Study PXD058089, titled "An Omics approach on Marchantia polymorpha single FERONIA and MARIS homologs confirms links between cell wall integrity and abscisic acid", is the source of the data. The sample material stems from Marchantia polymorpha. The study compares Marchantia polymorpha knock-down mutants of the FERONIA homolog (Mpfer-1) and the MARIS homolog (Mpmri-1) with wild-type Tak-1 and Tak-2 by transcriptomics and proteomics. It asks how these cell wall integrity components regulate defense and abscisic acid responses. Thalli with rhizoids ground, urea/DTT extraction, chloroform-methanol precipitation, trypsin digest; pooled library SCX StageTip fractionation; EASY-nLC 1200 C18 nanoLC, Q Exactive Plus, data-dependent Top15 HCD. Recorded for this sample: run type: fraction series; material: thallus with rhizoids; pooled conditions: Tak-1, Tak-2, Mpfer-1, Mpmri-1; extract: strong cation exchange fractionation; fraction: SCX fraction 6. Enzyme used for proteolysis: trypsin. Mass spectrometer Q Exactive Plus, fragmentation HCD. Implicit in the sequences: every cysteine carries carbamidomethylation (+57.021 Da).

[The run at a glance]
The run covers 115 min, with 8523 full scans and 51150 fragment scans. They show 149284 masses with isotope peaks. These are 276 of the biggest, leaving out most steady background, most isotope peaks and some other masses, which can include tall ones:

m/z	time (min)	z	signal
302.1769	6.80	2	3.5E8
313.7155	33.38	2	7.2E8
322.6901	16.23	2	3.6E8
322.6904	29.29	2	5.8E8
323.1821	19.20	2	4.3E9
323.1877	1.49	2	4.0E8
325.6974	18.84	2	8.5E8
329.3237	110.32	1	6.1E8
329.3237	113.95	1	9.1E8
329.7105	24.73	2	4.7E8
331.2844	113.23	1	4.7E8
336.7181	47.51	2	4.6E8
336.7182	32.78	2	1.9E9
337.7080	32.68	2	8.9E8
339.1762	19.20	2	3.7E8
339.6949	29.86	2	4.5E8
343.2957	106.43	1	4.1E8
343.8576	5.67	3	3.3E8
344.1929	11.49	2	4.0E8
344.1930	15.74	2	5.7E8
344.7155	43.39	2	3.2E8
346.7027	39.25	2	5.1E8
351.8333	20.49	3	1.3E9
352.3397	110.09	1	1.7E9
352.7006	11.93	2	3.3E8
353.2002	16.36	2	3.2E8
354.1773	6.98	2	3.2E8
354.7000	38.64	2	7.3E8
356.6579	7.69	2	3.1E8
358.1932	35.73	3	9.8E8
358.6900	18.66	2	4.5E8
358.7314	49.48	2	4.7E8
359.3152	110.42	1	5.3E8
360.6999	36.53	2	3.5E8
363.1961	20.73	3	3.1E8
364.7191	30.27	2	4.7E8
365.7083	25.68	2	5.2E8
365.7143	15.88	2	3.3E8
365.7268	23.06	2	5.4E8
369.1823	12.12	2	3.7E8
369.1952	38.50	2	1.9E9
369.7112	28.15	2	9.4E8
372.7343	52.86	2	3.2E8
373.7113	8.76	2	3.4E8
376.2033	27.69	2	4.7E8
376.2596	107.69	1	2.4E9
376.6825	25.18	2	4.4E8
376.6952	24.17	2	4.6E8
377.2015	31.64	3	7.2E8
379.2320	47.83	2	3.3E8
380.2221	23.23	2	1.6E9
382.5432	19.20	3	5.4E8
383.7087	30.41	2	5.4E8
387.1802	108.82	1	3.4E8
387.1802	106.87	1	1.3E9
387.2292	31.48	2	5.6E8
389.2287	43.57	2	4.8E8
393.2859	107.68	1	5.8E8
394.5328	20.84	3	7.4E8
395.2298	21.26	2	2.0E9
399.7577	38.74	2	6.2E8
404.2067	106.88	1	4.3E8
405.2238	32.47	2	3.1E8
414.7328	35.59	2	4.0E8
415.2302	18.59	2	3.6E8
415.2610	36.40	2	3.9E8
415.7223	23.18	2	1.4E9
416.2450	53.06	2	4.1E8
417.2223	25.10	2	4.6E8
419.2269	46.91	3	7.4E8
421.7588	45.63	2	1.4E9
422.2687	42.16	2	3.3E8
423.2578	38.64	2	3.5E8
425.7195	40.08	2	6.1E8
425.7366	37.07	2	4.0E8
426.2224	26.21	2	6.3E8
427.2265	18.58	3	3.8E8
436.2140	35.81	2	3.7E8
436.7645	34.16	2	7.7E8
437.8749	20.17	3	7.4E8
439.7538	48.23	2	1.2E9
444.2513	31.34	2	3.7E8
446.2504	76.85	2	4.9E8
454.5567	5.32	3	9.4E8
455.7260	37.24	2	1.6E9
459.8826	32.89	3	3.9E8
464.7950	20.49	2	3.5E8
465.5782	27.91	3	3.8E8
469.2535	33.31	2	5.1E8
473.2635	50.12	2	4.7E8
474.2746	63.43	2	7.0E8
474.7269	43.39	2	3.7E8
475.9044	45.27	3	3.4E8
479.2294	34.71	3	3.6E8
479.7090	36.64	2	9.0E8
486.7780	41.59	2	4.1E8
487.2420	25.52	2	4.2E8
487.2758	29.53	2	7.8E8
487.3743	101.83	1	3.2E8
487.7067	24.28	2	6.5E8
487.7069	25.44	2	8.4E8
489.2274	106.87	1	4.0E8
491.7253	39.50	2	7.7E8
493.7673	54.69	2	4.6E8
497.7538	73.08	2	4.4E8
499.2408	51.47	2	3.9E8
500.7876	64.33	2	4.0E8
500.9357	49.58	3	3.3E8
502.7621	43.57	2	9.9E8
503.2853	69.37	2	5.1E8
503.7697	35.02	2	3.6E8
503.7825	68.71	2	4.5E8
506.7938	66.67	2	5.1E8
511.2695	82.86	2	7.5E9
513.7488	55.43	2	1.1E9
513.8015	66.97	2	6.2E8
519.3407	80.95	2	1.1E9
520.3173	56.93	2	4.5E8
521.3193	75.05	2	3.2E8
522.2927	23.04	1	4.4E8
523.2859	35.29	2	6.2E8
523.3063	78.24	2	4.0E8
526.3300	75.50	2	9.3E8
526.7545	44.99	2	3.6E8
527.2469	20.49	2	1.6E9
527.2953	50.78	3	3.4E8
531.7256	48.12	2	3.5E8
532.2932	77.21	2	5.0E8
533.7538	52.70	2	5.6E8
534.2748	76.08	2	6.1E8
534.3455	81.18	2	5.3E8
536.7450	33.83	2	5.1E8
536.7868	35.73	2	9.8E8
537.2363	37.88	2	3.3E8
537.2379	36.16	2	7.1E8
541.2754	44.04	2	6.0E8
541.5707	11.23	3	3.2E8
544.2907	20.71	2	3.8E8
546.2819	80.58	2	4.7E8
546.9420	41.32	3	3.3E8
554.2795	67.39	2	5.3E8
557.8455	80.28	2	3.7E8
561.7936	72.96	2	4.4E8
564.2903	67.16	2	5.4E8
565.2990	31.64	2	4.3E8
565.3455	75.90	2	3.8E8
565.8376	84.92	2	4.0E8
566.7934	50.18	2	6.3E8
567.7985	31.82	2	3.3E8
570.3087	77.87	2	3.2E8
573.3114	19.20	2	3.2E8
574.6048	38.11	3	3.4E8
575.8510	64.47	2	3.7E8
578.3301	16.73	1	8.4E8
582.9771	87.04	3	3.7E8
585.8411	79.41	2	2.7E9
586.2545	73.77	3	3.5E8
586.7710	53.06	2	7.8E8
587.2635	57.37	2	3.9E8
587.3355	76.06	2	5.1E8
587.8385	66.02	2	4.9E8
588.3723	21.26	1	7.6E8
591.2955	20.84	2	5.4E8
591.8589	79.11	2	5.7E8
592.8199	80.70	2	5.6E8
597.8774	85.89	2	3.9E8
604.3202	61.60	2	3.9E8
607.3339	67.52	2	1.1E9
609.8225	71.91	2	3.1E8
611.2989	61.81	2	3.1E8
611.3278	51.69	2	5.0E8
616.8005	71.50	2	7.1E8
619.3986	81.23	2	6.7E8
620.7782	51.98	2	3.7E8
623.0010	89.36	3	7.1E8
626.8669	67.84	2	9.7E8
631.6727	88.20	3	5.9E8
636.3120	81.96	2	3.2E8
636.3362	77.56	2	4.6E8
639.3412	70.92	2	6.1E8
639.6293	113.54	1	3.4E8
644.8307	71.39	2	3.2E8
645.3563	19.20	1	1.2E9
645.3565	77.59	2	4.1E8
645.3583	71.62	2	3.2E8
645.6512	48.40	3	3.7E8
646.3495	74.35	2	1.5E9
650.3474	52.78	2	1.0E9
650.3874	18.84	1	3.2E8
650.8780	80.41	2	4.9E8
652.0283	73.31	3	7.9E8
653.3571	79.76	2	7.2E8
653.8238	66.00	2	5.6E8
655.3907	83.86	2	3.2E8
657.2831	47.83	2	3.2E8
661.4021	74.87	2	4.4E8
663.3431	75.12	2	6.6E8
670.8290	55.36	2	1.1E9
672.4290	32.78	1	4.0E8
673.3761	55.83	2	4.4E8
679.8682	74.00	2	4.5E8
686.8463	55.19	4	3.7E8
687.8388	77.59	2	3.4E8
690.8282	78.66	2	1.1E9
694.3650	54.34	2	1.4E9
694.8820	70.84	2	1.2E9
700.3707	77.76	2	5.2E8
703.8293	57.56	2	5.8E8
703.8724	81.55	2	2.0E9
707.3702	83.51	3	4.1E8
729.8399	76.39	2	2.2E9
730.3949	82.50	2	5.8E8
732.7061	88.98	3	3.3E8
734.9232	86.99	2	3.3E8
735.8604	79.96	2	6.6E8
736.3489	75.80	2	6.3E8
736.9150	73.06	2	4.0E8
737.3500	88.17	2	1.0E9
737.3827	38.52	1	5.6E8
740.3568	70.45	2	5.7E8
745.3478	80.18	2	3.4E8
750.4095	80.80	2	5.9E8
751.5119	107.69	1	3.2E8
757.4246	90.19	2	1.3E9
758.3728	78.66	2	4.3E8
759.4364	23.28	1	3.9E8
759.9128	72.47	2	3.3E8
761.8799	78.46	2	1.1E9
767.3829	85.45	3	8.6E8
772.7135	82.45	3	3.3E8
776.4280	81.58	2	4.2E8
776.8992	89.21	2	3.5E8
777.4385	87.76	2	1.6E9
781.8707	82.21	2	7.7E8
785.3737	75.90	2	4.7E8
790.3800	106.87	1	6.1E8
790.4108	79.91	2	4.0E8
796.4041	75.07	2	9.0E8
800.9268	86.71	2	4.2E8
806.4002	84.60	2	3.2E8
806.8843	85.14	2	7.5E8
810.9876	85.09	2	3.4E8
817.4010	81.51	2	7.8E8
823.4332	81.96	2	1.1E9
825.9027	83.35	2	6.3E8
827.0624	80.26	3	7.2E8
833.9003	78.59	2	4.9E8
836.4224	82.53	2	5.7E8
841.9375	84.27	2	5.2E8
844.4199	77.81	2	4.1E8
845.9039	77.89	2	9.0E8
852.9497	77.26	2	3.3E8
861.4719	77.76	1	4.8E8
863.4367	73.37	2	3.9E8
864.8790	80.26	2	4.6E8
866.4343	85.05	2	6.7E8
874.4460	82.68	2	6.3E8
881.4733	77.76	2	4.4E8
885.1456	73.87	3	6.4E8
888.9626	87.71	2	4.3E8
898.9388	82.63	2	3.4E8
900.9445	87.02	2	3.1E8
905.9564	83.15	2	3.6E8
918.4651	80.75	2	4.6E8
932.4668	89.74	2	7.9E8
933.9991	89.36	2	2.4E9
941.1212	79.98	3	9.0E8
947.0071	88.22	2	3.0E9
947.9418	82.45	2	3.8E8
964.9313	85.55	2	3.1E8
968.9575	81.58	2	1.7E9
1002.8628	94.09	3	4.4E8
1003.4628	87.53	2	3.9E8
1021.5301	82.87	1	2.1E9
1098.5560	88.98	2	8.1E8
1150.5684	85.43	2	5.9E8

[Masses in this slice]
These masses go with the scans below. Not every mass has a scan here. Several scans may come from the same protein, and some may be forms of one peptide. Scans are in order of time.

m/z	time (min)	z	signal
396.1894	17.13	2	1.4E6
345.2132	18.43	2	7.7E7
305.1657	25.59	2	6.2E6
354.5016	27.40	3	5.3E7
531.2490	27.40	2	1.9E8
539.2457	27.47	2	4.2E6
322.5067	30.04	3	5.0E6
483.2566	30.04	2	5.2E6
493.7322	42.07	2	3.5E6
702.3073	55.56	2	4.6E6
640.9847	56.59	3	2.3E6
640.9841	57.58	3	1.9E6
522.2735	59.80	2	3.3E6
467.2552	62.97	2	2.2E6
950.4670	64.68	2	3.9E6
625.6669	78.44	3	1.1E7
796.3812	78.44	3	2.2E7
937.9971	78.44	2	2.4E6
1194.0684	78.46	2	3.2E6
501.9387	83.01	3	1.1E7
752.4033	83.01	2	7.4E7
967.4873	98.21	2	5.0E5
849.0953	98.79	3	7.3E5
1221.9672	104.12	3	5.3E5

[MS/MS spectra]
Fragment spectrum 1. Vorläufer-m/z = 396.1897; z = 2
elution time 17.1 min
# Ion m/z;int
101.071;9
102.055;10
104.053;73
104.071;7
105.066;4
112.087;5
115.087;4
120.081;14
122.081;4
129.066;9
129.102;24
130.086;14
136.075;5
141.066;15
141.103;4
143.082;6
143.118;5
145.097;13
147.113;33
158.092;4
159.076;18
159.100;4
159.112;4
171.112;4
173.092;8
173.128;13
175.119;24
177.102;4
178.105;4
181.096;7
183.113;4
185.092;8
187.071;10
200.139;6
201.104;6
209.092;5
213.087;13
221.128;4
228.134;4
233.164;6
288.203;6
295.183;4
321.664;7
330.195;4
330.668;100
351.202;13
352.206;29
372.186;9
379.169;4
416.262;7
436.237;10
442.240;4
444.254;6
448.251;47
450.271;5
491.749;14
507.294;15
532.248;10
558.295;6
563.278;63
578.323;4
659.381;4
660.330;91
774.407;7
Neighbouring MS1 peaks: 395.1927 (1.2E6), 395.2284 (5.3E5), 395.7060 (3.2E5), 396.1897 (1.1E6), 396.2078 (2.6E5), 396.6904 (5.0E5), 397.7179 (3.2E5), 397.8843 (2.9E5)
Interpretation: MPDSSVR
Probability correct: 0.95
Protein: AAA+ ATPase domain-containing protein (MARPO_0023s0143, A0A2R6XCK9)
Identified fragments:
imm(M): 104.053
imm(R-NH3): 112.087
y1-NH3: 158.092
y1: 175.119
PD-CO internal: 185.092
a2: 201.104
PD internal: 213.087
y6-H2O²⁺: 321.664
y6²⁺: 330.668
y4: 448.251
y5: 563.278
y6: 660.330

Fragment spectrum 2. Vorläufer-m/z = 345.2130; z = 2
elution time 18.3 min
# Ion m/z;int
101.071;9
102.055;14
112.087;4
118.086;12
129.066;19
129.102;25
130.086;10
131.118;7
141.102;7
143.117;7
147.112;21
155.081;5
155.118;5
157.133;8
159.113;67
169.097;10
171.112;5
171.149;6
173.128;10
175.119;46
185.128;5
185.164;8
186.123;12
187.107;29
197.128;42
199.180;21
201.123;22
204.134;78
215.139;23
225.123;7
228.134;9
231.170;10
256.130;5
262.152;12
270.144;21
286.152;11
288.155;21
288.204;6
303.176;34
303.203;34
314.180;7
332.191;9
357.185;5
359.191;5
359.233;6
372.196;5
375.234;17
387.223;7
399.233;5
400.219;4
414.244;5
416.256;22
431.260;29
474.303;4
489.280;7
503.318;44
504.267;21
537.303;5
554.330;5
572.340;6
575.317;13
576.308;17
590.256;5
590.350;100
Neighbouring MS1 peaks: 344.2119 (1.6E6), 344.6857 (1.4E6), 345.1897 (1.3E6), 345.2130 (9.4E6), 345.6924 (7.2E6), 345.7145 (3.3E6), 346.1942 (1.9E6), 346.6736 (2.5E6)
Interpretation: VSSLVGK
Probability correct: 0.80
Protein: protein-disulfide reductase (Mp_3g20240, A0AAF6B2V3), if the peptide is right
Identified fragments:
y1-H2O: 129.102
y1-NH3: 130.086
y1: 147.112
a2: 159.113
b2-H2O: 169.097
y2-H2O: 186.123
b2: 187.107
y2: 204.134
b3-H2O: 256.130
SSL-H2O internal: 270.144
SSL internal: 288.155
y3: 303.203
b4: 387.223
y5: 503.318
y6-H2O: 572.340
y6: 590.350

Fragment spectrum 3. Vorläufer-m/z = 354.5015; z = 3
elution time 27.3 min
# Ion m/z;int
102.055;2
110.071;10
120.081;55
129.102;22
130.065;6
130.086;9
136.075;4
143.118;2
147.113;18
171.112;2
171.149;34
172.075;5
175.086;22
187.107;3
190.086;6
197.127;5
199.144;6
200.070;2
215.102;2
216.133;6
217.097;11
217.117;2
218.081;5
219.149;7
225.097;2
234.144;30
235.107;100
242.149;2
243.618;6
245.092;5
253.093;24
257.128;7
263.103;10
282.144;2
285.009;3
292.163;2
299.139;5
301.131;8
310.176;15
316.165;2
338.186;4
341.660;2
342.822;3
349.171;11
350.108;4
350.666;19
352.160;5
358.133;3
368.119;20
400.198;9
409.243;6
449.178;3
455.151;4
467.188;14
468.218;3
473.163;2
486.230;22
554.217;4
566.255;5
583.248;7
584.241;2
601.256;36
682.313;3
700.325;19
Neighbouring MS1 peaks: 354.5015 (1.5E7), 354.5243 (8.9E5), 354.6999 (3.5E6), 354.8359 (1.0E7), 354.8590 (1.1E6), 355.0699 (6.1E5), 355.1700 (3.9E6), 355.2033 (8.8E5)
Interpretation: DFVVDHDSK
Probability correct: 0.99
Protein: protein-disulfide reductase (Mp_3g20240, A0AAF6B2V3)
Identified fragments:
imm(H): 110.071
imm(F): 120.081
y1-H2O: 129.102
y1-NH3: 130.086
y1: 147.113
VV-CO internal: 171.149
VD-CO internal: 187.107
VV internal: 199.144
VD internal: 215.102
y2-H2O: 216.133
y2-NH3: 217.117
DH-CO internal: 225.097
y2: 234.144
a2: 235.107
y4²⁺: 243.618
b2-H2O: 245.092
DH internal: 253.093
b2: 263.103
y5²⁺: 301.131
y6-H2O²⁺: 341.660
y3: 349.171
y6²⁺: 350.666
VDH internal: 352.160
DHD internal: 368.119
y7²⁺: 400.198
DHDS internal: 455.151
VDHD internal: 467.188
y4-H2O: 468.218
y4: 486.230
y5-H2O: 583.248
y5: 601.256
y6-H2O: 682.313
y6: 700.325

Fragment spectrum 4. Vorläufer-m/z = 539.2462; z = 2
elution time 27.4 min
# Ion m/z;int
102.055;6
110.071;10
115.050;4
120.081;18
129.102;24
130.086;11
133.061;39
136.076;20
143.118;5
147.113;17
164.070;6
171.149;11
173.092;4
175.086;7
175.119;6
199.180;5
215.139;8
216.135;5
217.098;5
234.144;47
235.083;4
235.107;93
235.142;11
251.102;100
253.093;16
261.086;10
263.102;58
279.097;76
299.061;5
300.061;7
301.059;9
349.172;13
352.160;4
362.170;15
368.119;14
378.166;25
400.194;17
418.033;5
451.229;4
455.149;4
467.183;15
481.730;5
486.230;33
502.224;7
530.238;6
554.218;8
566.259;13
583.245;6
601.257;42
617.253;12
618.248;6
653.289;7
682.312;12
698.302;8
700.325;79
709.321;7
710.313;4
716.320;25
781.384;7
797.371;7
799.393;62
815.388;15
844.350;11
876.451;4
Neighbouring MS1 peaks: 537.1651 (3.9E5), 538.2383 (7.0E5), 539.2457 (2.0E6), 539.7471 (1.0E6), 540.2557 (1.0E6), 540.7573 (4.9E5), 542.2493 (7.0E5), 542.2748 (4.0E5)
Interpretation: no reliable match

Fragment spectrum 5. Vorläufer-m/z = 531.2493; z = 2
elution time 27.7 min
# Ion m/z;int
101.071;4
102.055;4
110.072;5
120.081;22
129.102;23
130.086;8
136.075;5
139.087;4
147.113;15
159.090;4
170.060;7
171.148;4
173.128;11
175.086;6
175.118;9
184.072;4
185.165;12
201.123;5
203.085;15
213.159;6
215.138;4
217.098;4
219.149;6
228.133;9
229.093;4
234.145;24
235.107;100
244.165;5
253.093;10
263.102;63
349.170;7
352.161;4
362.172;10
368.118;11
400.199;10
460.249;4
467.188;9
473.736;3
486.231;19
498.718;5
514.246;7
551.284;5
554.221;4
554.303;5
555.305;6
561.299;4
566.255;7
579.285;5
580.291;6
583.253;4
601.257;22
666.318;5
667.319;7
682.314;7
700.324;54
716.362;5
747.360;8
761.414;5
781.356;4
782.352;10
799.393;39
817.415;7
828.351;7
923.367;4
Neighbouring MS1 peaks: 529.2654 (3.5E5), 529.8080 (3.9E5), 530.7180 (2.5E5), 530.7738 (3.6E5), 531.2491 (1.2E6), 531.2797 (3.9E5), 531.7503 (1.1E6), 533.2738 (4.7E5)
Same neutral mass as scan 3, in a different charge state and at about the same time. Recurring here: scan 3's b2, y1, y2, y3, y4, y5, y6 and y7²⁺.
Interpretation: DFVVDHDSK
Probability correct: 0.99
Protein: protein-disulfide reductase (Mp_3g20240, A0AAF6B2V3)
Identified fragments:
imm(H): 110.072
imm(F): 120.081
y1-H2O: 129.102
y1-NH3: 130.086
y1: 147.113
y2: 234.145
a2: 235.107
DH internal: 253.093
b2: 263.102
y3: 349.170
VDH internal: 352.161
b3: 362.172
DHD internal: 368.118
y7²⁺: 400.199
VDHD internal: 467.188
y8²⁺: 473.736
y4: 486.231
y5: 601.257
y6-H2O: 682.314
y6: 700.324
y7: 799.393
b7: 828.351

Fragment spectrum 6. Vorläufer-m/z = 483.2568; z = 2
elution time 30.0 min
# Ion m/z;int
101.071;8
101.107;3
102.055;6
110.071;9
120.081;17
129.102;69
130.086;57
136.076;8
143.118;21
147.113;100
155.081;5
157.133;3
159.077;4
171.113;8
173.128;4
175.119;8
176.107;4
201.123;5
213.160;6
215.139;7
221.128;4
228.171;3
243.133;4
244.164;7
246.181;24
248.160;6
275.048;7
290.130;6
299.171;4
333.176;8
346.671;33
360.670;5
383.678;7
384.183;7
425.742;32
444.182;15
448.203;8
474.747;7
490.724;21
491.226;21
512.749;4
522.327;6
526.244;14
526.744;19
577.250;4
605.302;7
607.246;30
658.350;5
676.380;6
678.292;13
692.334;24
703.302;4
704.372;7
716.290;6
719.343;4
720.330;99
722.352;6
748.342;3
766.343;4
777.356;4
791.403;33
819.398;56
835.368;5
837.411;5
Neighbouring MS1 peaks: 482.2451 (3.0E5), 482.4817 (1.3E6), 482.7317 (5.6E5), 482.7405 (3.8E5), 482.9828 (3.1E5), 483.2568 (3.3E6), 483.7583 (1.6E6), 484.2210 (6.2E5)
Interpretation: DGRDYLVK
Probability correct: 0.99
Protein: protein-disulfide reductase (Mp_3g20240, A0AAF6B2V3)
Identified fragments:
imm(K): 101.107
y1-H2O: 129.102
y1-NH3: 130.086
imm(Y): 136.076
y1: 147.113
LV internal: 213.160
y2-H2O: 228.171
y2: 246.181
b6²⁺: 360.670
y7²⁺: 425.742
b4: 444.182
prec-NH3²⁺: 474.747
y4: 522.327
b5: 607.246
a6: 692.334
b6-NH3: 703.302
b6: 720.330
a7: 791.403
b7: 819.398
Probable co-eluting peptide: KAEGENHVDAVVTEDGEK, charge 4, m/z 482.48; its peaks: y3 333.176, y4 448.203, y5 577.250, y6 678.292, b7 766.343, y7 777.356

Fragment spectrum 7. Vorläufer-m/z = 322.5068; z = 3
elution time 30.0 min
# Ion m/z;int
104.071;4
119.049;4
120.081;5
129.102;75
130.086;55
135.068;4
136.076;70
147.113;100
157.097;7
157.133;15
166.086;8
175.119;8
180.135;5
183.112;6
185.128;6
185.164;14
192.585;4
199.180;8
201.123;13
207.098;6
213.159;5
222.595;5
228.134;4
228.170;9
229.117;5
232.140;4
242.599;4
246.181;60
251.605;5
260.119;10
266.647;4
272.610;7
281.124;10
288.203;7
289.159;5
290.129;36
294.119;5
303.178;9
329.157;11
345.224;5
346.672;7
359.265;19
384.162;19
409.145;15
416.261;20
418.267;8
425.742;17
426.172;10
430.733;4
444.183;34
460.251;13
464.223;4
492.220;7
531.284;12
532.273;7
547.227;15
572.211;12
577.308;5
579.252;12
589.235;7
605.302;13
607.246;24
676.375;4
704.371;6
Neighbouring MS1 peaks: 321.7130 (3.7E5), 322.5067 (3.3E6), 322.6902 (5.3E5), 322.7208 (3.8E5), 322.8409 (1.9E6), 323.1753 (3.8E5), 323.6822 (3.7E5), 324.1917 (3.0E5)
Same neutral mass as scan 6, in a different charge state and at about the same time. The peaks in common include that scan's b4, b5, y1, y2 and y7²⁺.
Interpretation: DGRDYLVK
Probability correct: 0.99
Protein: protein-disulfide reductase (Mp_3g20240, A0AAF6B2V3)
Identified fragments:
y1-H2O: 129.102
y1-NH3: 130.086
imm(Y): 136.076
y1: 147.113
y3²⁺: 180.135
LV-CO internal: 185.164
LV internal: 213.159
b4²⁺: 222.595
y2-H2O: 228.170
y2: 246.181
b3: 329.157
y3: 359.265
y7²⁺: 425.742
b4-H2O: 426.172
b4: 444.183
GRDY internal: 492.220
a5: 579.252
b5-H2O: 589.235
b5: 607.246

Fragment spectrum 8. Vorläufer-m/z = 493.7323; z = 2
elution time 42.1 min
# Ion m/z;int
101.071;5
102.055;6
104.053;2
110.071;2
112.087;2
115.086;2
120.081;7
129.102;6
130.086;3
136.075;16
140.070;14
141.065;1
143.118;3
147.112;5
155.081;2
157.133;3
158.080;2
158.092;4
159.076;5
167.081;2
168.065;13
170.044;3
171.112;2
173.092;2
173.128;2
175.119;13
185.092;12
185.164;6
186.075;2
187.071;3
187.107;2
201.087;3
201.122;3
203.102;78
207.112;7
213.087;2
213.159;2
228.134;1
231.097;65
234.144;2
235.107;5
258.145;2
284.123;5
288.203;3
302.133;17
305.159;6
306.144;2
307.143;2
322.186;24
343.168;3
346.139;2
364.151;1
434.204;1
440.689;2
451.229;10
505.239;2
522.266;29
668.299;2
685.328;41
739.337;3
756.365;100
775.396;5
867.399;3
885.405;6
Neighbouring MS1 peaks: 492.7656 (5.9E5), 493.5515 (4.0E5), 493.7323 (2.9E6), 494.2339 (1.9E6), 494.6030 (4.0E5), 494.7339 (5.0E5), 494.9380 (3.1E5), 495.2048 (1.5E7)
Interpretation: TEAYAEFR
Probability correct: 0.99
Protein: AAA+ ATPase domain-containing protein (MARPO_0023s0143, A0A2R6XCK9)
Identified fragments:
imm(E): 102.055
imm(R-NH3): 112.087
imm(F): 120.081
imm(Y): 136.075
y1-NH3: 158.092
EA-CO internal: 173.092
y1: 175.119
EA internal: 201.087
a2: 203.102
AY-CO internal: 207.112
b2-H2O: 213.087
b2: 231.097
AY internal: 235.107
b3-H2O: 284.123
b3: 302.133
y2-NH3: 305.159
AYA internal: 306.144
y2: 322.186
y5²⁺: 343.168
EAY-H2O internal: 346.139
EAY internal: 364.151
y3-NH3: 434.204
y3: 451.229
y4-NH3: 505.239
y4: 522.266
y5-NH3: 668.299
y5: 685.328
y6-NH3: 739.337
y6: 756.365
y7-H2O: 867.399
y7: 885.405

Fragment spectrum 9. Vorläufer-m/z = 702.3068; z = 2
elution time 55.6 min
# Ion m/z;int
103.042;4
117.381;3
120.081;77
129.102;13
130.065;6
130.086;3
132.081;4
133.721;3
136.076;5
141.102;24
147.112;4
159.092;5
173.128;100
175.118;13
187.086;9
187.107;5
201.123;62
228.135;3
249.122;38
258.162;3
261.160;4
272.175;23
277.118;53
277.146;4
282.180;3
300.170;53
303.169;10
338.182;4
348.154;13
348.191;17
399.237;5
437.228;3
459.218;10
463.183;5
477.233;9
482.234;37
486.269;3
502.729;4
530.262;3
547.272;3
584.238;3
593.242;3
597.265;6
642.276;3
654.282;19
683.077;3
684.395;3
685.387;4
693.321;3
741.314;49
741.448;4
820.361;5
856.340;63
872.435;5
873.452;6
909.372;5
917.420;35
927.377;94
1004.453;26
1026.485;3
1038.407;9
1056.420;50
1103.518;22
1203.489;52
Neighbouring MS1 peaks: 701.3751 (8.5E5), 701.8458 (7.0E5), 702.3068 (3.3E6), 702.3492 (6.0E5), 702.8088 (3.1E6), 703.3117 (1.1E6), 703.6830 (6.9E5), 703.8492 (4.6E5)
Interpretation: SIFEADSGDGSYR
Probability correct: 0.99
Protein: AAA+ ATPase domain-containing protein (MARPO_0023s0143, A0A2R6XCK9)
Identified fragments:
imm(F): 120.081
imm(Y): 136.076
a2: 173.128
y1: 175.118
b2: 201.123
FE-CO internal: 249.122
IF internal: 261.160
FE internal: 277.118
y2: 338.182
FEA internal: 348.154
b3: 348.191
b4-H2O: 459.218
FEAD internal: 463.183
b4: 477.233
y4: 482.234
b5-H2O: 530.262
y11-H2O²⁺: 593.242
y5: 597.265
y6: 654.282
y7: 741.314
y8: 856.340
y9-H2O: 909.372
y9: 927.377
y10-H2O: 1038.407
y10: 1056.420
y11: 1203.489

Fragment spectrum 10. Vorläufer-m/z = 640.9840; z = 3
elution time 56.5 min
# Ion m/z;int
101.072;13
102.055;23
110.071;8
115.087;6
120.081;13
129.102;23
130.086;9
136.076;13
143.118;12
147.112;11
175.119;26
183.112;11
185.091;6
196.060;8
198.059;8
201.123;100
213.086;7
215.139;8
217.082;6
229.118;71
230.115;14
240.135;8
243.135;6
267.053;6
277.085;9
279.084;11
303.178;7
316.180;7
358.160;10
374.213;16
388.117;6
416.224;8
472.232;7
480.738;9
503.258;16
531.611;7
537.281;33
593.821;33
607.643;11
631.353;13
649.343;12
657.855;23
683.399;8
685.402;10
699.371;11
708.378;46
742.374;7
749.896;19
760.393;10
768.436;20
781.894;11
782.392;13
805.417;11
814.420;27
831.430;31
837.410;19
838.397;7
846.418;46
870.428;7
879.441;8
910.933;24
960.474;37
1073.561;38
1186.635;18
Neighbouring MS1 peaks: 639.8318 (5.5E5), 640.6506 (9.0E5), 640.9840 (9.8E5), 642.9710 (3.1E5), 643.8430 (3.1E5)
Interpretation: VEEM(ox)TQILEAEKEAQR via the M+1 peak
Probability correct: 0.99
Protein: protein-disulfide reductase (Mp_3g20240, A0AAF6B2V3)
Identified fragments:
imm(Q): 101.072
imm(E): 102.055
y1: 175.119
a2: 201.123
LE-CO internal: 215.139
b2: 229.118
TQ internal: 230.115
LE internal: 243.135
EM(ox) internal: 277.085
y2: 303.178
y5²⁺: 316.180
b3: 358.160
y3: 374.213
y7²⁺: 416.224
y8-NH3²⁺: 472.232
y8²⁺: 480.738
y4: 503.258
y9²⁺: 537.281
y10²⁺: 593.821
y5: 631.353
y11-NH3²⁺: 649.343
y11²⁺: 657.855
y12-H2O²⁺: 699.371
y12²⁺: 708.378
y6-H2O: 742.374
y13-CH4SO²⁺: 749.896
y6: 760.393
y13²⁺: 781.894
y13²⁺ iso1: 782.392
y14-CH4SO²⁺: 814.420
y7: 831.430
y14-H2O²⁺: 837.410
y14²⁺: 846.418
y15²⁺: 910.933
b8: 960.474
y9: 1073.561
y10: 1186.635

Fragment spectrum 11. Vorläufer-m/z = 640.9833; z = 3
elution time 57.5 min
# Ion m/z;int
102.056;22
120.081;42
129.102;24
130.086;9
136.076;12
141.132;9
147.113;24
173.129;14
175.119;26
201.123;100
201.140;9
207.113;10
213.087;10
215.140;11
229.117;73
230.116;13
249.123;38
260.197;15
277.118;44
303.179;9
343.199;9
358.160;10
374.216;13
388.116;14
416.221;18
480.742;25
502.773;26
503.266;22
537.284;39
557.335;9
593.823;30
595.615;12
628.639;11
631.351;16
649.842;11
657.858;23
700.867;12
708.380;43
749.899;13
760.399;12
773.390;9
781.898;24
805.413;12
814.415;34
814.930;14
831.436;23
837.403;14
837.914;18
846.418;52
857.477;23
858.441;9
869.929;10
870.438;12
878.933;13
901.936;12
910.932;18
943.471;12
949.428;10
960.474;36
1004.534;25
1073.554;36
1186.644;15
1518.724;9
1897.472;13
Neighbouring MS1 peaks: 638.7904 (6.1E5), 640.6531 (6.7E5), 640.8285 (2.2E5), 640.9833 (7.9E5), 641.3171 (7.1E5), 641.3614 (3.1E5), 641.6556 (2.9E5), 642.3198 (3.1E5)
Interpretation: VEEM(ox)TQILEAEKEAQR via the M+1 peak
Probability correct: 0.99
Protein: protein-disulfide reductase (Mp_3g20240, A0AAF6B2V3)
Identified fragments:
imm(E): 102.056
y1: 175.119
a2: 201.123
b2: 229.117
TQ internal: 230.116
y2: 303.179
TQI internal: 343.199
b3: 358.160
y3: 374.216
y7²⁺: 416.221
y8²⁺: 480.742
y4: 503.266
y9²⁺: 537.284
y10²⁺: 593.823
y5: 631.351
y11²⁺: 657.858
y12²⁺: 708.380
y13-CH4SO²⁺: 749.899
y6: 760.399
y13-NH3²⁺: 773.390
y13²⁺: 781.898
y7-NH3: 814.415
y7: 831.436
y14-H2O²⁺: 837.403
y14-NH3²⁺: 837.914
y14²⁺: 846.418
y15-H2O²⁺: 901.936
y15²⁺: 910.932
b8: 960.474
y9: 1073.554
y10: 1186.644

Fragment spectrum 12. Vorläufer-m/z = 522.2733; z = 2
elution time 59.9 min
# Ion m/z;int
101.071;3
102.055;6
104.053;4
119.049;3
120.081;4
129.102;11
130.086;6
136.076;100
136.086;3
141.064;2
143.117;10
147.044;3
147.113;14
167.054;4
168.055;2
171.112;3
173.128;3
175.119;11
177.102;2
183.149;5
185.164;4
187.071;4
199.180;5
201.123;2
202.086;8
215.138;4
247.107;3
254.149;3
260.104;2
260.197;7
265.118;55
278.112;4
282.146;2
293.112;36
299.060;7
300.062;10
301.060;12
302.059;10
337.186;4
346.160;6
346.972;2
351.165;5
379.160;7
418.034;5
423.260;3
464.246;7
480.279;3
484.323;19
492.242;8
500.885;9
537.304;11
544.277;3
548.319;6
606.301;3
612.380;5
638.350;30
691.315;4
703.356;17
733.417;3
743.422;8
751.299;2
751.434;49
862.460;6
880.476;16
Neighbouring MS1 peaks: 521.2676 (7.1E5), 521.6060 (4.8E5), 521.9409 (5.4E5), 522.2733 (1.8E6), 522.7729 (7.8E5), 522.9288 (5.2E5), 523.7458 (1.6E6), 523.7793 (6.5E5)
Interpretation: YELTGGYIK
Probability correct: 0.99
Protein: AAA+ ATPase domain-containing protein (MARPO_0023s0143, A0A2R6XCK9)
Identified fragments:
imm(E): 102.055
y1-H2O: 129.102
y1-NH3: 130.086
imm(Y): 136.076
y1: 147.113
LT internal: 215.138
y2: 260.197
a2: 265.118
GGY internal: 278.112
b2: 293.112
TGGY internal: 379.160
y3: 423.260
y4: 480.279
y5: 537.304
y6: 638.350
y7-H2O: 733.417
y7: 751.434
y8-H2O: 862.460
y8: 880.476

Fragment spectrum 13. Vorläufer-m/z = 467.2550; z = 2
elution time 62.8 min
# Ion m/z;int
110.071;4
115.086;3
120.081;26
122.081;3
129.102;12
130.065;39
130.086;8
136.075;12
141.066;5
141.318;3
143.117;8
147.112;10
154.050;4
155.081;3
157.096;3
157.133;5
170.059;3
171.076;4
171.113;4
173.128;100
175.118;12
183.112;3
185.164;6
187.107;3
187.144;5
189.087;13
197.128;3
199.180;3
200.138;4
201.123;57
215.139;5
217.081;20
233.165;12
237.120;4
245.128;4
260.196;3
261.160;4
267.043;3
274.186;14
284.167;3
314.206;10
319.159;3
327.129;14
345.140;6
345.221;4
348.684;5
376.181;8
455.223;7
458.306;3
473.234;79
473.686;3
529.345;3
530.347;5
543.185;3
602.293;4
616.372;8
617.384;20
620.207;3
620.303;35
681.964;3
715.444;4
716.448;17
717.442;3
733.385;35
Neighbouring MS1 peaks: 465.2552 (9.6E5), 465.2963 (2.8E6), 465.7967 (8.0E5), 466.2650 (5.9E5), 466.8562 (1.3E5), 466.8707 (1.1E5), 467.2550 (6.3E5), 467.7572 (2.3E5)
Interpretation: SLLFPGGDK
Probability correct: 0.99
Protein: protein-disulfide reductase (Mp_3g20240, A0AAF6B2V3)
Identified fragments:
imm(F): 120.081
y1-H2O: 129.102
y1-NH3: 130.086
y1: 147.112
PG internal: 155.081
a2: 173.128
b2-H2O: 183.112
b2: 201.123
LF-CO internal: 233.165
y5²⁺: 237.120
FP internal: 245.128
LF internal: 261.160
b3: 314.206
y3: 319.159
PGGD internal: 327.129
y4: 376.181
y5-H2O: 455.223
y5: 473.234
y6-H2O: 602.293
y6: 620.303
y7: 733.385

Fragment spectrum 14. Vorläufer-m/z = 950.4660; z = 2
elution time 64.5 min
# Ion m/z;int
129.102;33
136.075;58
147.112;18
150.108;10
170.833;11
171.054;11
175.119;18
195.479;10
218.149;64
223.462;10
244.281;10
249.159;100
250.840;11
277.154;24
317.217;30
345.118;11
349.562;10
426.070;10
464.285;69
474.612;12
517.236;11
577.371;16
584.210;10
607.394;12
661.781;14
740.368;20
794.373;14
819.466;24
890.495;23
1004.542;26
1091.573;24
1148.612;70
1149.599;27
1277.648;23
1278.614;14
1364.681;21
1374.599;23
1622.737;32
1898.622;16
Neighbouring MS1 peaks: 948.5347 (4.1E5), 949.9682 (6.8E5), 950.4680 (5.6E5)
Interpretation: YIGGGSSEGSNANQIFVAK via the M+1 peak
Probability correct: 0.99
Protein: AAA+ ATPase domain-containing protein (MARPO_0023s0143, A0A2R6XCK9)
Identified fragments:
y1-H2O: 129.102
imm(Y): 136.075
y1: 147.112
y2: 218.149
a2: 249.159
b2: 277.154
y3: 317.217
y4: 464.285
b6-H2O: 517.236
y5: 577.371
y7: 819.466
y8: 890.495
y9: 1004.542
y10: 1091.573
y11: 1148.612
y12: 1277.648
y13: 1364.681

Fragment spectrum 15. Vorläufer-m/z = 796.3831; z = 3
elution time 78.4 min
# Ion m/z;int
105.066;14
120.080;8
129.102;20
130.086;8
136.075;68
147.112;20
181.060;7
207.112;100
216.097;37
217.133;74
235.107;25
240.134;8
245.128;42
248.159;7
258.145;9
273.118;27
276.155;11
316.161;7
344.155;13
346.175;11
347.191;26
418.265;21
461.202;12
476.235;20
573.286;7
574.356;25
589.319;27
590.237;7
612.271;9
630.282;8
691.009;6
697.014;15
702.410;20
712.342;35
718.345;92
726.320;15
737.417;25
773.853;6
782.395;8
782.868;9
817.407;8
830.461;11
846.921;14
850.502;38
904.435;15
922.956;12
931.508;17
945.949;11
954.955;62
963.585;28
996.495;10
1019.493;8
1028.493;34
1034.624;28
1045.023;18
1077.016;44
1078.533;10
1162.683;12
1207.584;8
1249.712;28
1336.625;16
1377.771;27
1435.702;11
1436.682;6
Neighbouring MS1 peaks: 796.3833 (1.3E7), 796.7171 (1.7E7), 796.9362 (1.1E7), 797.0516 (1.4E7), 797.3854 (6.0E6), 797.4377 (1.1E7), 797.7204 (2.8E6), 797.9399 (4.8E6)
Interpretation: AYPFTDEKVEEM(ox)TQILEAEK
Probability correct: 0.99
Protein: protein-disulfide reductase (Mp_3g20240, A0AAF6B2V3)
Identified fragments:
imm(F): 120.080
y1-H2O: 129.102
y1-NH3: 130.086
imm(Y): 136.075
y1: 147.112
a2: 207.112
PF-CO internal: 217.133
b2: 235.107
PF internal: 245.128
y2-H2O: 258.145
y2: 276.155
PFT internal: 346.175
y3: 347.191
PFTD internal: 461.202
y4: 476.235
y5: 589.319
y6: 702.410
y12²⁺: 718.345
y13²⁺: 782.395
y7: 830.461
y14²⁺: 846.921
y15²⁺: 904.435
y16-CH4SO²⁺: 922.956
y8: 931.508
y16-H2O²⁺: 945.949
y16²⁺: 954.955
y17-CH4SO²⁺: 996.495
y17-H2O²⁺: 1019.493
y17²⁺: 1028.493
y18-CH4SO²⁺: 1045.023
y18²⁺: 1077.016
y9: 1078.533
y10: 1207.584
y11: 1336.625
y12: 1435.702
Probable co-eluting peptide: SQGASQAILYGVGLTK, charge 2, m/z 796.94; its peaks: b2 216.097, y2 248.159, b3 273.118, b4 344.155, y4 418.265, y6 574.356, b7 630.282, y7 737.417, y8 850.502, y9 963.585, y10 1034.624, y11 1162.683, y12 1249.712, y14 1377.771

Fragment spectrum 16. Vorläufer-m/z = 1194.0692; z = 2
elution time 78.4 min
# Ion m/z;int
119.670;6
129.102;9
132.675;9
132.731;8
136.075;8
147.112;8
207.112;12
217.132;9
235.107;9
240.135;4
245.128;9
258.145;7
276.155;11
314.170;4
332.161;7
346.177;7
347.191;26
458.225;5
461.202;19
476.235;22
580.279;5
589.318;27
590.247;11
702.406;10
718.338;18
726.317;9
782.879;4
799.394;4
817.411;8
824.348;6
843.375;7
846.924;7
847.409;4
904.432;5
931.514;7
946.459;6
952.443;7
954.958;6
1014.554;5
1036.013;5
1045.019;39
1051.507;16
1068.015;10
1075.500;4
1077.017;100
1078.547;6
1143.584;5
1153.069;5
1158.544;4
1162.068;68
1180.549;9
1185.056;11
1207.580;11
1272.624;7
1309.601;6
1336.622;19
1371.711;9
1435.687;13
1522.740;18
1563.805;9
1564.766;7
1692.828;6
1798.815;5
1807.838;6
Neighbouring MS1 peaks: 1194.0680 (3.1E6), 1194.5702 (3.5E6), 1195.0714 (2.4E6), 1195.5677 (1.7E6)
The same neutral mass as scan 15, at another charge and at about the same time. Recurring here: that scan's y9, y10, y11, y12, y14²⁺, y15²⁺, y16²⁺ and y18²⁺.
Interpretation: AYPFTDEKVEEM(ox)TQILEAEK
Probability correct: 0.99
Protein: protein-disulfide reductase (Mp_3g20240, A0AAF6B2V3)
Identified fragments:
y1-H2O: 129.102
imm(Y): 136.075
y1: 147.112
a2: 207.112
PF-CO internal: 217.132
b2: 235.107
PF internal: 245.128
y2-H2O: 258.145
y2: 276.155
LEA internal: 314.170
b3: 332.161
PFT internal: 346.177
y3: 347.191
y4-H2O: 458.225
PFTD internal: 461.202
y4: 476.235
b5: 580.279
y5: 589.318
PFTDE internal: 590.247
y6: 702.406
PFTDEK internal: 718.338
b7: 824.348
b14²⁺: 843.375
y14²⁺: 846.924
y15²⁺: 904.432
y8: 931.514
y16-NH3²⁺: 946.459
b8: 952.443
y16²⁺: 954.958
y18-CH4SO²⁺: 1045.019
b9: 1051.507
y18-H2O²⁺: 1068.015
y18²⁺: 1077.017
y9: 1078.547
y10-CH4SO: 1143.584
y19²⁺: 1158.544
prec-CH4SO²⁺: 1162.068
b10: 1180.549
prec-H2O²⁺: 1185.056
y10: 1207.580
y11-CH4SO: 1272.624
b11: 1309.601
y11: 1336.622
y12: 1435.687
y13: 1563.805
y14: 1692.828
b15: 1798.815
y15: 1807.838

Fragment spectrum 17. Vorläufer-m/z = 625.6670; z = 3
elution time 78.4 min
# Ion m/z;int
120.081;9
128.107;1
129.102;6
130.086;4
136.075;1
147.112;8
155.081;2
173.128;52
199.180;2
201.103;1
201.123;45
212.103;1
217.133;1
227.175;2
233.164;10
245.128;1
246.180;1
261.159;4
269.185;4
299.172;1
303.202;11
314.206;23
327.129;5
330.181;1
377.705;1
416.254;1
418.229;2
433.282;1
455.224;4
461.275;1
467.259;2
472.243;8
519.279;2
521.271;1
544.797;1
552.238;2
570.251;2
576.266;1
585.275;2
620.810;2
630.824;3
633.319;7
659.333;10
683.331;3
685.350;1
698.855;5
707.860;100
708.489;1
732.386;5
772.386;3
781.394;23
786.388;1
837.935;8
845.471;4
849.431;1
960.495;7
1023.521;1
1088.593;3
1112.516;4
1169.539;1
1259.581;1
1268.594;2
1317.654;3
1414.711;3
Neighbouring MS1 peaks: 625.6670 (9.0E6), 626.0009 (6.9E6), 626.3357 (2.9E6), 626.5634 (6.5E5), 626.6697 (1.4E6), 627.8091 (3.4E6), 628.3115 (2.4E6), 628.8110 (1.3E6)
Compared with scan 13, this peptide measures about 941.48 Da heavier. Shared peaks include that scan's b2, b3 and y1. Shifted by that mass, divided by the ion's charge: scan 13's y4 to 1317.654 (y13 here), y5 to 1414.711 (y14 here), y5²⁺ to 707.860 (y14²⁺ here).
Interpretation: SLLFPGGDKDLVNTDGVK
Probability correct: 0.99
Protein: protein-disulfide reductase (Mp_3g20240, A0AAF6B2V3)
Identified fragments:
imm(F): 120.081
y1-H2O: 129.102
y1-NH3: 130.086
y1: 147.112
PG internal: 155.081
a2: 173.128
LL-CO internal: 199.180
y4-NH3²⁺: 201.103
b2: 201.123
PGG internal: 212.103
FP-CO internal: 217.133
LL internal: 227.175
LF-CO internal: 233.164
FP internal: 245.128
y2: 246.180
LF internal: 261.159
y3: 303.202
b3: 314.206
PGGD internal: 327.129
y4: 418.229
a4: 433.282
PGGDK internal: 455.224
b4: 461.275
y9-NH3²⁺: 472.243
y5: 519.279
y10²⁺: 544.797
PGGDKD internal: 570.251
y12²⁺: 630.824
y6: 633.319
y13²⁺: 659.333
y14-H2O²⁺: 698.855
y14²⁺: 707.860
y7: 732.386
y15-H2O²⁺: 772.386
y15²⁺: 781.394
y16²⁺: 837.935
y8: 845.471
y9: 960.495
y10: 1088.593
y13: 1317.654
y14: 1414.711

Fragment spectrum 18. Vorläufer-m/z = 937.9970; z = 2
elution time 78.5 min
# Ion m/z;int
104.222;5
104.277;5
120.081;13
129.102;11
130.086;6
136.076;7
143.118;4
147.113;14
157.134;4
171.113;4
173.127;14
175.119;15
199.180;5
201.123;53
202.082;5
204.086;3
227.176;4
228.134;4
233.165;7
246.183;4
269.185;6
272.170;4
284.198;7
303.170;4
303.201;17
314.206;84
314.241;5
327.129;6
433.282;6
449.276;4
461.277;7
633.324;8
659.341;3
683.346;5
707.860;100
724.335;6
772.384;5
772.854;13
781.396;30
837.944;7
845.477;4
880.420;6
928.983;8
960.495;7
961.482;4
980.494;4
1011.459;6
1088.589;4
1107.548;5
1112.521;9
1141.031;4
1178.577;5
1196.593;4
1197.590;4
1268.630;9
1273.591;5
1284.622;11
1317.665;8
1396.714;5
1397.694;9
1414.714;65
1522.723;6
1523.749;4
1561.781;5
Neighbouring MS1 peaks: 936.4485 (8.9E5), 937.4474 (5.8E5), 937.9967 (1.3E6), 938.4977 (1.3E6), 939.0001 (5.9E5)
Same neutral mass as scan 17, in a different charge state and at about the same time. Shared peaks include that scan's y9, y10, y13, y13²⁺, y14, y14²⁺, y15²⁺ and y16²⁺.
Interpretation: SLLFPGGDKDLVNTDGVK
Probability correct: 0.99
Protein: protein-disulfide reductase (Mp_3g20240, A0AAF6B2V3)
Identified fragments:
imm(F): 120.081
y1-H2O: 129.102
y1-NH3: 130.086
y1: 147.113
a2: 173.127
LL-CO internal: 199.180
b2: 201.123
LL internal: 227.176
y2: 246.183
y3: 303.201
b3: 314.206
PGGD internal: 327.129
a4: 433.282
b4: 461.277
y6: 633.324
y13²⁺: 659.341
y14²⁺: 707.860
y15-H2O²⁺: 772.384
y15²⁺: 781.396
y16²⁺: 837.944
y8: 845.477
prec-H2O²⁺: 928.983
y9: 960.495
y10: 1088.589
y13: 1317.665
y14-H2O: 1396.714
y14-NH3: 1397.694
y14: 1414.714
y15: 1561.781

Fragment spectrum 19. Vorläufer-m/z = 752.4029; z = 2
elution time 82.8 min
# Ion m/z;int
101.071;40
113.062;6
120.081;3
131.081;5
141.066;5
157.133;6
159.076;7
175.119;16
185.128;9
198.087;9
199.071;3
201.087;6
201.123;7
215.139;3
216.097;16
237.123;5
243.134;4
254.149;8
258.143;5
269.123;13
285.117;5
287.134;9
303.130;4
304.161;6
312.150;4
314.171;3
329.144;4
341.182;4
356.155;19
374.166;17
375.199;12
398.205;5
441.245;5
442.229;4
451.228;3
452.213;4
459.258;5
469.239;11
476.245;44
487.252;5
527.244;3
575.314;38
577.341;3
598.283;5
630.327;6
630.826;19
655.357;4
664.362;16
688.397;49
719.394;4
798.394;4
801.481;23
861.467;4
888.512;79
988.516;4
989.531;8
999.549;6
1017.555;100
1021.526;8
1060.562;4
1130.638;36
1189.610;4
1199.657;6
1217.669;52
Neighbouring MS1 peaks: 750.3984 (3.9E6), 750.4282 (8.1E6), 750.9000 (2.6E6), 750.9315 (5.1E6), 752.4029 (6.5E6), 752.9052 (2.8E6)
Interpretation: ASQSLESLLVTAER
Probability correct: 0.99
Protein: protein-disulfide reductase (Mp_3g20240, A0AAF6B2V3)
Identified fragments:
imm(Q): 101.071
a2: 131.081
b2-H2O: 141.066
b2: 159.076
y1: 175.119
SQ-H2O internal: 198.087
AE internal: 201.087
SL internal: 201.123
LE-CO internal: 215.139
SQ internal: 216.097
LE internal: 243.134
b3-H2O: 269.123
SQS-H2O internal: 285.117
b3: 287.134
SQS internal: 303.130
y2: 304.161
b4-H2O: 356.155
b4: 374.166
y3: 375.199
a5: 459.258
b5-H2O: 469.239
y4: 476.245
b5: 487.252
y5: 575.314
b6-H2O: 598.283
y12-H2O²⁺: 664.362
y6: 688.397
b8-H2O: 798.394
y7: 801.481
y8: 888.512
y9-H2O: 999.549
y9: 1017.555
y10: 1130.638
y11-H2O: 1199.657
y11: 1217.669

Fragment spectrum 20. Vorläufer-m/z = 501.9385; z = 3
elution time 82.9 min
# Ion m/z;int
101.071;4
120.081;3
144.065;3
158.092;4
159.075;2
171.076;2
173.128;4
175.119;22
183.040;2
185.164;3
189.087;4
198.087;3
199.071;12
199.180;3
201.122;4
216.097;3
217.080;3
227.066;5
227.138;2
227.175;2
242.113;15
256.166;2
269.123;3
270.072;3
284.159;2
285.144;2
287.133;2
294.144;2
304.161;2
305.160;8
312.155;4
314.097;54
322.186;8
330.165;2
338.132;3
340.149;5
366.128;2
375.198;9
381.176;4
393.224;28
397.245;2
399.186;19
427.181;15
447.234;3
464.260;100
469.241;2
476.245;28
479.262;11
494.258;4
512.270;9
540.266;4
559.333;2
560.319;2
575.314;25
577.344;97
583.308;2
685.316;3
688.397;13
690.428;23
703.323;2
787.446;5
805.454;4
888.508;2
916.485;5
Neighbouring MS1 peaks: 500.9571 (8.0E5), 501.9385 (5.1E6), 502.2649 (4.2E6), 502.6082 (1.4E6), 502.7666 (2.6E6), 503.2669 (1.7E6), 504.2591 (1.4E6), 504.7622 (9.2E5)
The same neutral mass as scan 19, in a different charge state and at about the same time. Shared peaks include scan 19's b3, y1, y2, y3, y4, y5, y6 and y8.
Interpretation: ASQSLESLLVTAER
Probability correct: 0.99
Protein: protein-disulfide reductase (Mp_3g20240, A0AAF6B2V3)
Identified fragments:
imm(Q): 101.071
y1-NH3: 158.092
b2: 159.075
y1: 175.119
b3-H2O: 269.123
b3: 287.133
y2: 304.161
y3: 375.198
b5-H2O: 469.241
y4: 476.245
y5: 575.314
b7-H2O: 685.316
y6: 688.397
b7: 703.323
y8: 888.508

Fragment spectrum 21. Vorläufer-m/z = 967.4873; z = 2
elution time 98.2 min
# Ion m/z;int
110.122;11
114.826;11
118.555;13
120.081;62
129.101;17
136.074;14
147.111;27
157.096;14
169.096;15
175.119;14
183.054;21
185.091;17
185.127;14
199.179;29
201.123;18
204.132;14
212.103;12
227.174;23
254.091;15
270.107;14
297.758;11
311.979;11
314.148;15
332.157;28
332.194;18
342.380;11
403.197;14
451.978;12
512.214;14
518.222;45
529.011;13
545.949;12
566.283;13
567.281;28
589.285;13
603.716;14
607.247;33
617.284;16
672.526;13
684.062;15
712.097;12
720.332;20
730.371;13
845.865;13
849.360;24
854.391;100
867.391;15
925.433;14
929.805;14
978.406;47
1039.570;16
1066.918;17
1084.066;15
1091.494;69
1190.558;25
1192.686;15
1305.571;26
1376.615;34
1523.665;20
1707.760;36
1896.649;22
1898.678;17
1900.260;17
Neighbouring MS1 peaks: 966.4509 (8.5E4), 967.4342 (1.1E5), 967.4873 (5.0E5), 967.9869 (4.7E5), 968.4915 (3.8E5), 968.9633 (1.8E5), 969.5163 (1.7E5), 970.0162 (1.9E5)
Interpretation: LLPSFADVIEEICDQGK
Probability correct: 0.99
Protein: protein-disulfide reductase (Mp_3g20240, A0AAF6B2V3)
Identified fragments:
imm(F): 120.081
y1-H2O: 129.101
y1: 147.111
PS-CO internal: 157.096
PS internal: 185.091
a2: 199.179
y2: 204.132
b2: 227.174
PSF-H2O internal: 314.148
PSF internal: 332.157
y3: 332.194
PSFA internal: 403.197
PSFAD internal: 518.222
y5: 607.247
PSFADV internal: 617.284
y6: 720.332
y15-NH3²⁺: 845.865
y7: 849.360
y15²⁺: 854.391
y8: 978.406
y9: 1091.494
y10: 1190.558
y11: 1305.571
y12: 1376.615
y13: 1523.665
y15: 1707.760

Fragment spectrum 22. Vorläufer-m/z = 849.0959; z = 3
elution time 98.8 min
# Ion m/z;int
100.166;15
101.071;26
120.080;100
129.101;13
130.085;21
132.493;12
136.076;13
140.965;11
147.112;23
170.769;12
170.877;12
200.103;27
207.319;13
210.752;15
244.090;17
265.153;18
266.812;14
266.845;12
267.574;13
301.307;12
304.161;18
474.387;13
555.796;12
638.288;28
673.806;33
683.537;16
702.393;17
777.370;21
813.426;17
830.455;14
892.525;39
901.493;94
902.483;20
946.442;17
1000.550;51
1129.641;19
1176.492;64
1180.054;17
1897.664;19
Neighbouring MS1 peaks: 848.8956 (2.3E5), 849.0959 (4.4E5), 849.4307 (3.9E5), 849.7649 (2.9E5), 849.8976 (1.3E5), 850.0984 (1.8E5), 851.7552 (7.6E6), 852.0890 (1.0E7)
Interpretation: FGVVDEEGLDDVAAQVAQLDDLVK
Probability correct: 0.90
Protein: AAA+ ATPase domain-containing protein (MARPO_0023s0143, A0A2R6XCK9)
Identified fragments:
imm(Q): 101.071
imm(F): 120.080
y1-H2O: 129.101
y1-NH3: 130.085
y1: 147.112
AQ internal: 200.103
b3: 304.161
y10-H2O²⁺: 555.796
y6: 702.393
y7-NH3: 813.426
y7: 830.455
y8: 901.493
b9: 946.442
y9: 1000.550
b11: 1176.492

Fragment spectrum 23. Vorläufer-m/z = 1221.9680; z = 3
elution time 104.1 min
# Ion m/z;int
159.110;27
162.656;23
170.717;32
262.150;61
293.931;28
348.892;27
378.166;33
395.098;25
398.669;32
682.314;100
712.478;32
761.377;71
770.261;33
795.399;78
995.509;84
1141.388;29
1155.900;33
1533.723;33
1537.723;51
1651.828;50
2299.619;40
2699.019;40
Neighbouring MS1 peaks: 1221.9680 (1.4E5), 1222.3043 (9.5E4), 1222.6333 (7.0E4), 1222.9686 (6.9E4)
Interpretation: VYDVQGVPSLVILDSDAQIIQEDAVTVISAFDSR via the M+1 peak
Probability correct: 0.60
Protein: protein-disulfide reductase (Mp_3g20240, A0AAF6B2V3), if the peptide is right
Identified fragments:
y2: 262.150
b3: 378.166
y6: 682.314
b7: 761.377
y7: 795.399
y9: 995.509
y14: 1537.723

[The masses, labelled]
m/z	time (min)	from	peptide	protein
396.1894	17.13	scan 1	MPDSSVR	AAA+ ATPase domain-containing protein (A0A2R6XCK9)
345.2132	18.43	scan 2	VSSLVGK (uncertain)	protein-disulfide reductase (A0AAF6B2V3), if the peptide is right
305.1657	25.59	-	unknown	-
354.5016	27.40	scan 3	DFVVDHDSK	protein-disulfide reductase (A0AAF6B2V3)
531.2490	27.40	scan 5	DFVVDHDSK	protein-disulfide reductase (A0AAF6B2V3)
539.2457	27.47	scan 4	unknown	-
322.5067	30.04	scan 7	DGRDYLVK	protein-disulfide reductase (A0AAF6B2V3)
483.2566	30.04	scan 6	DGRDYLVK	protein-disulfide reductase (A0AAF6B2V3)
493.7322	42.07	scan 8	TEAYAEFR	AAA+ ATPase domain-containing protein (A0A2R6XCK9)
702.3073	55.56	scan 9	SIFEADSGDGSYR	AAA+ ATPase domain-containing protein (A0A2R6XCK9)
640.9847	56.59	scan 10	VEEM(ox)TQILEAEKEAQR via the M+1 peak	protein-disulfide reductase (A0AAF6B2V3)
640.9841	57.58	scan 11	VEEM(ox)TQILEAEKEAQR via the M+1 peak	protein-disulfide reductase (A0AAF6B2V3)
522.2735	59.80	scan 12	YELTGGYIK	AAA+ ATPase domain-containing protein (A0A2R6XCK9)
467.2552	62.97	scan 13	SLLFPGGDK	protein-disulfide reductase (A0AAF6B2V3)
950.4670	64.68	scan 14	YIGGGSSEGSNANQIFVAK via the M+1 peak	AAA+ ATPase domain-containing protein (A0A2R6XCK9)
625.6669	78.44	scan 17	SLLFPGGDKDLVNTDGVK	protein-disulfide reductase (A0AAF6B2V3)
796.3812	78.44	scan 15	AYPFTDEKVEEM(ox)TQILEAEK	protein-disulfide reductase (A0AAF6B2V3)
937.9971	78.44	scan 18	SLLFPGGDKDLVNTDGVK	protein-disulfide reductase (A0AAF6B2V3)
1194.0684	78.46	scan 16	AYPFTDEKVEEM(ox)TQILEAEK	protein-disulfide reductase (A0AAF6B2V3)
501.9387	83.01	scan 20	ASQSLESLLVTAER	protein-disulfide reductase (A0AAF6B2V3)
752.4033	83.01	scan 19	ASQSLESLLVTAER	protein-disulfide reductase (A0AAF6B2V3)
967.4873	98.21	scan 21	LLPSFADVIEEICDQGK	protein-disulfide reductase (A0AAF6B2V3)
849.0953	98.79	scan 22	FGVVDEEGLDDVAAQVAQLDDLVK	AAA+ ATPase domain-containing protein (A0A2R6XCK9)
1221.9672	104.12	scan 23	VYDVQGVPSLVILDSDAQIIQEDAVTVISAFDSR via the M+1 peak (uncertain)	protein-disulfide reductase (A0AAF6B2V3), if the peptide is right

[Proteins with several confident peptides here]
- Scans 1, 8, 9, 12, 14 and 22: 6 peptides of AAA+ ATPase domain-containing protein (MARPO_0023s0143, A0A2R6XCK9). These scans cover residues 115-133, 146-153, 335-358, 529-541, 834-842 and 1070-1076 of its 1160 residues.
- Scans 3, 5, 6, 7, 10, 11, 13, 15, 16, 17, 18, 19, 20 and 21: 8 peptides of protein-disulfide reductase (Mp_3g20240, A0AAF6B2V3). These scans cover residues 15-32, 60-76, 207-214 and 336-382 of its 632 residues. Scans 2 and 23 may belong here too.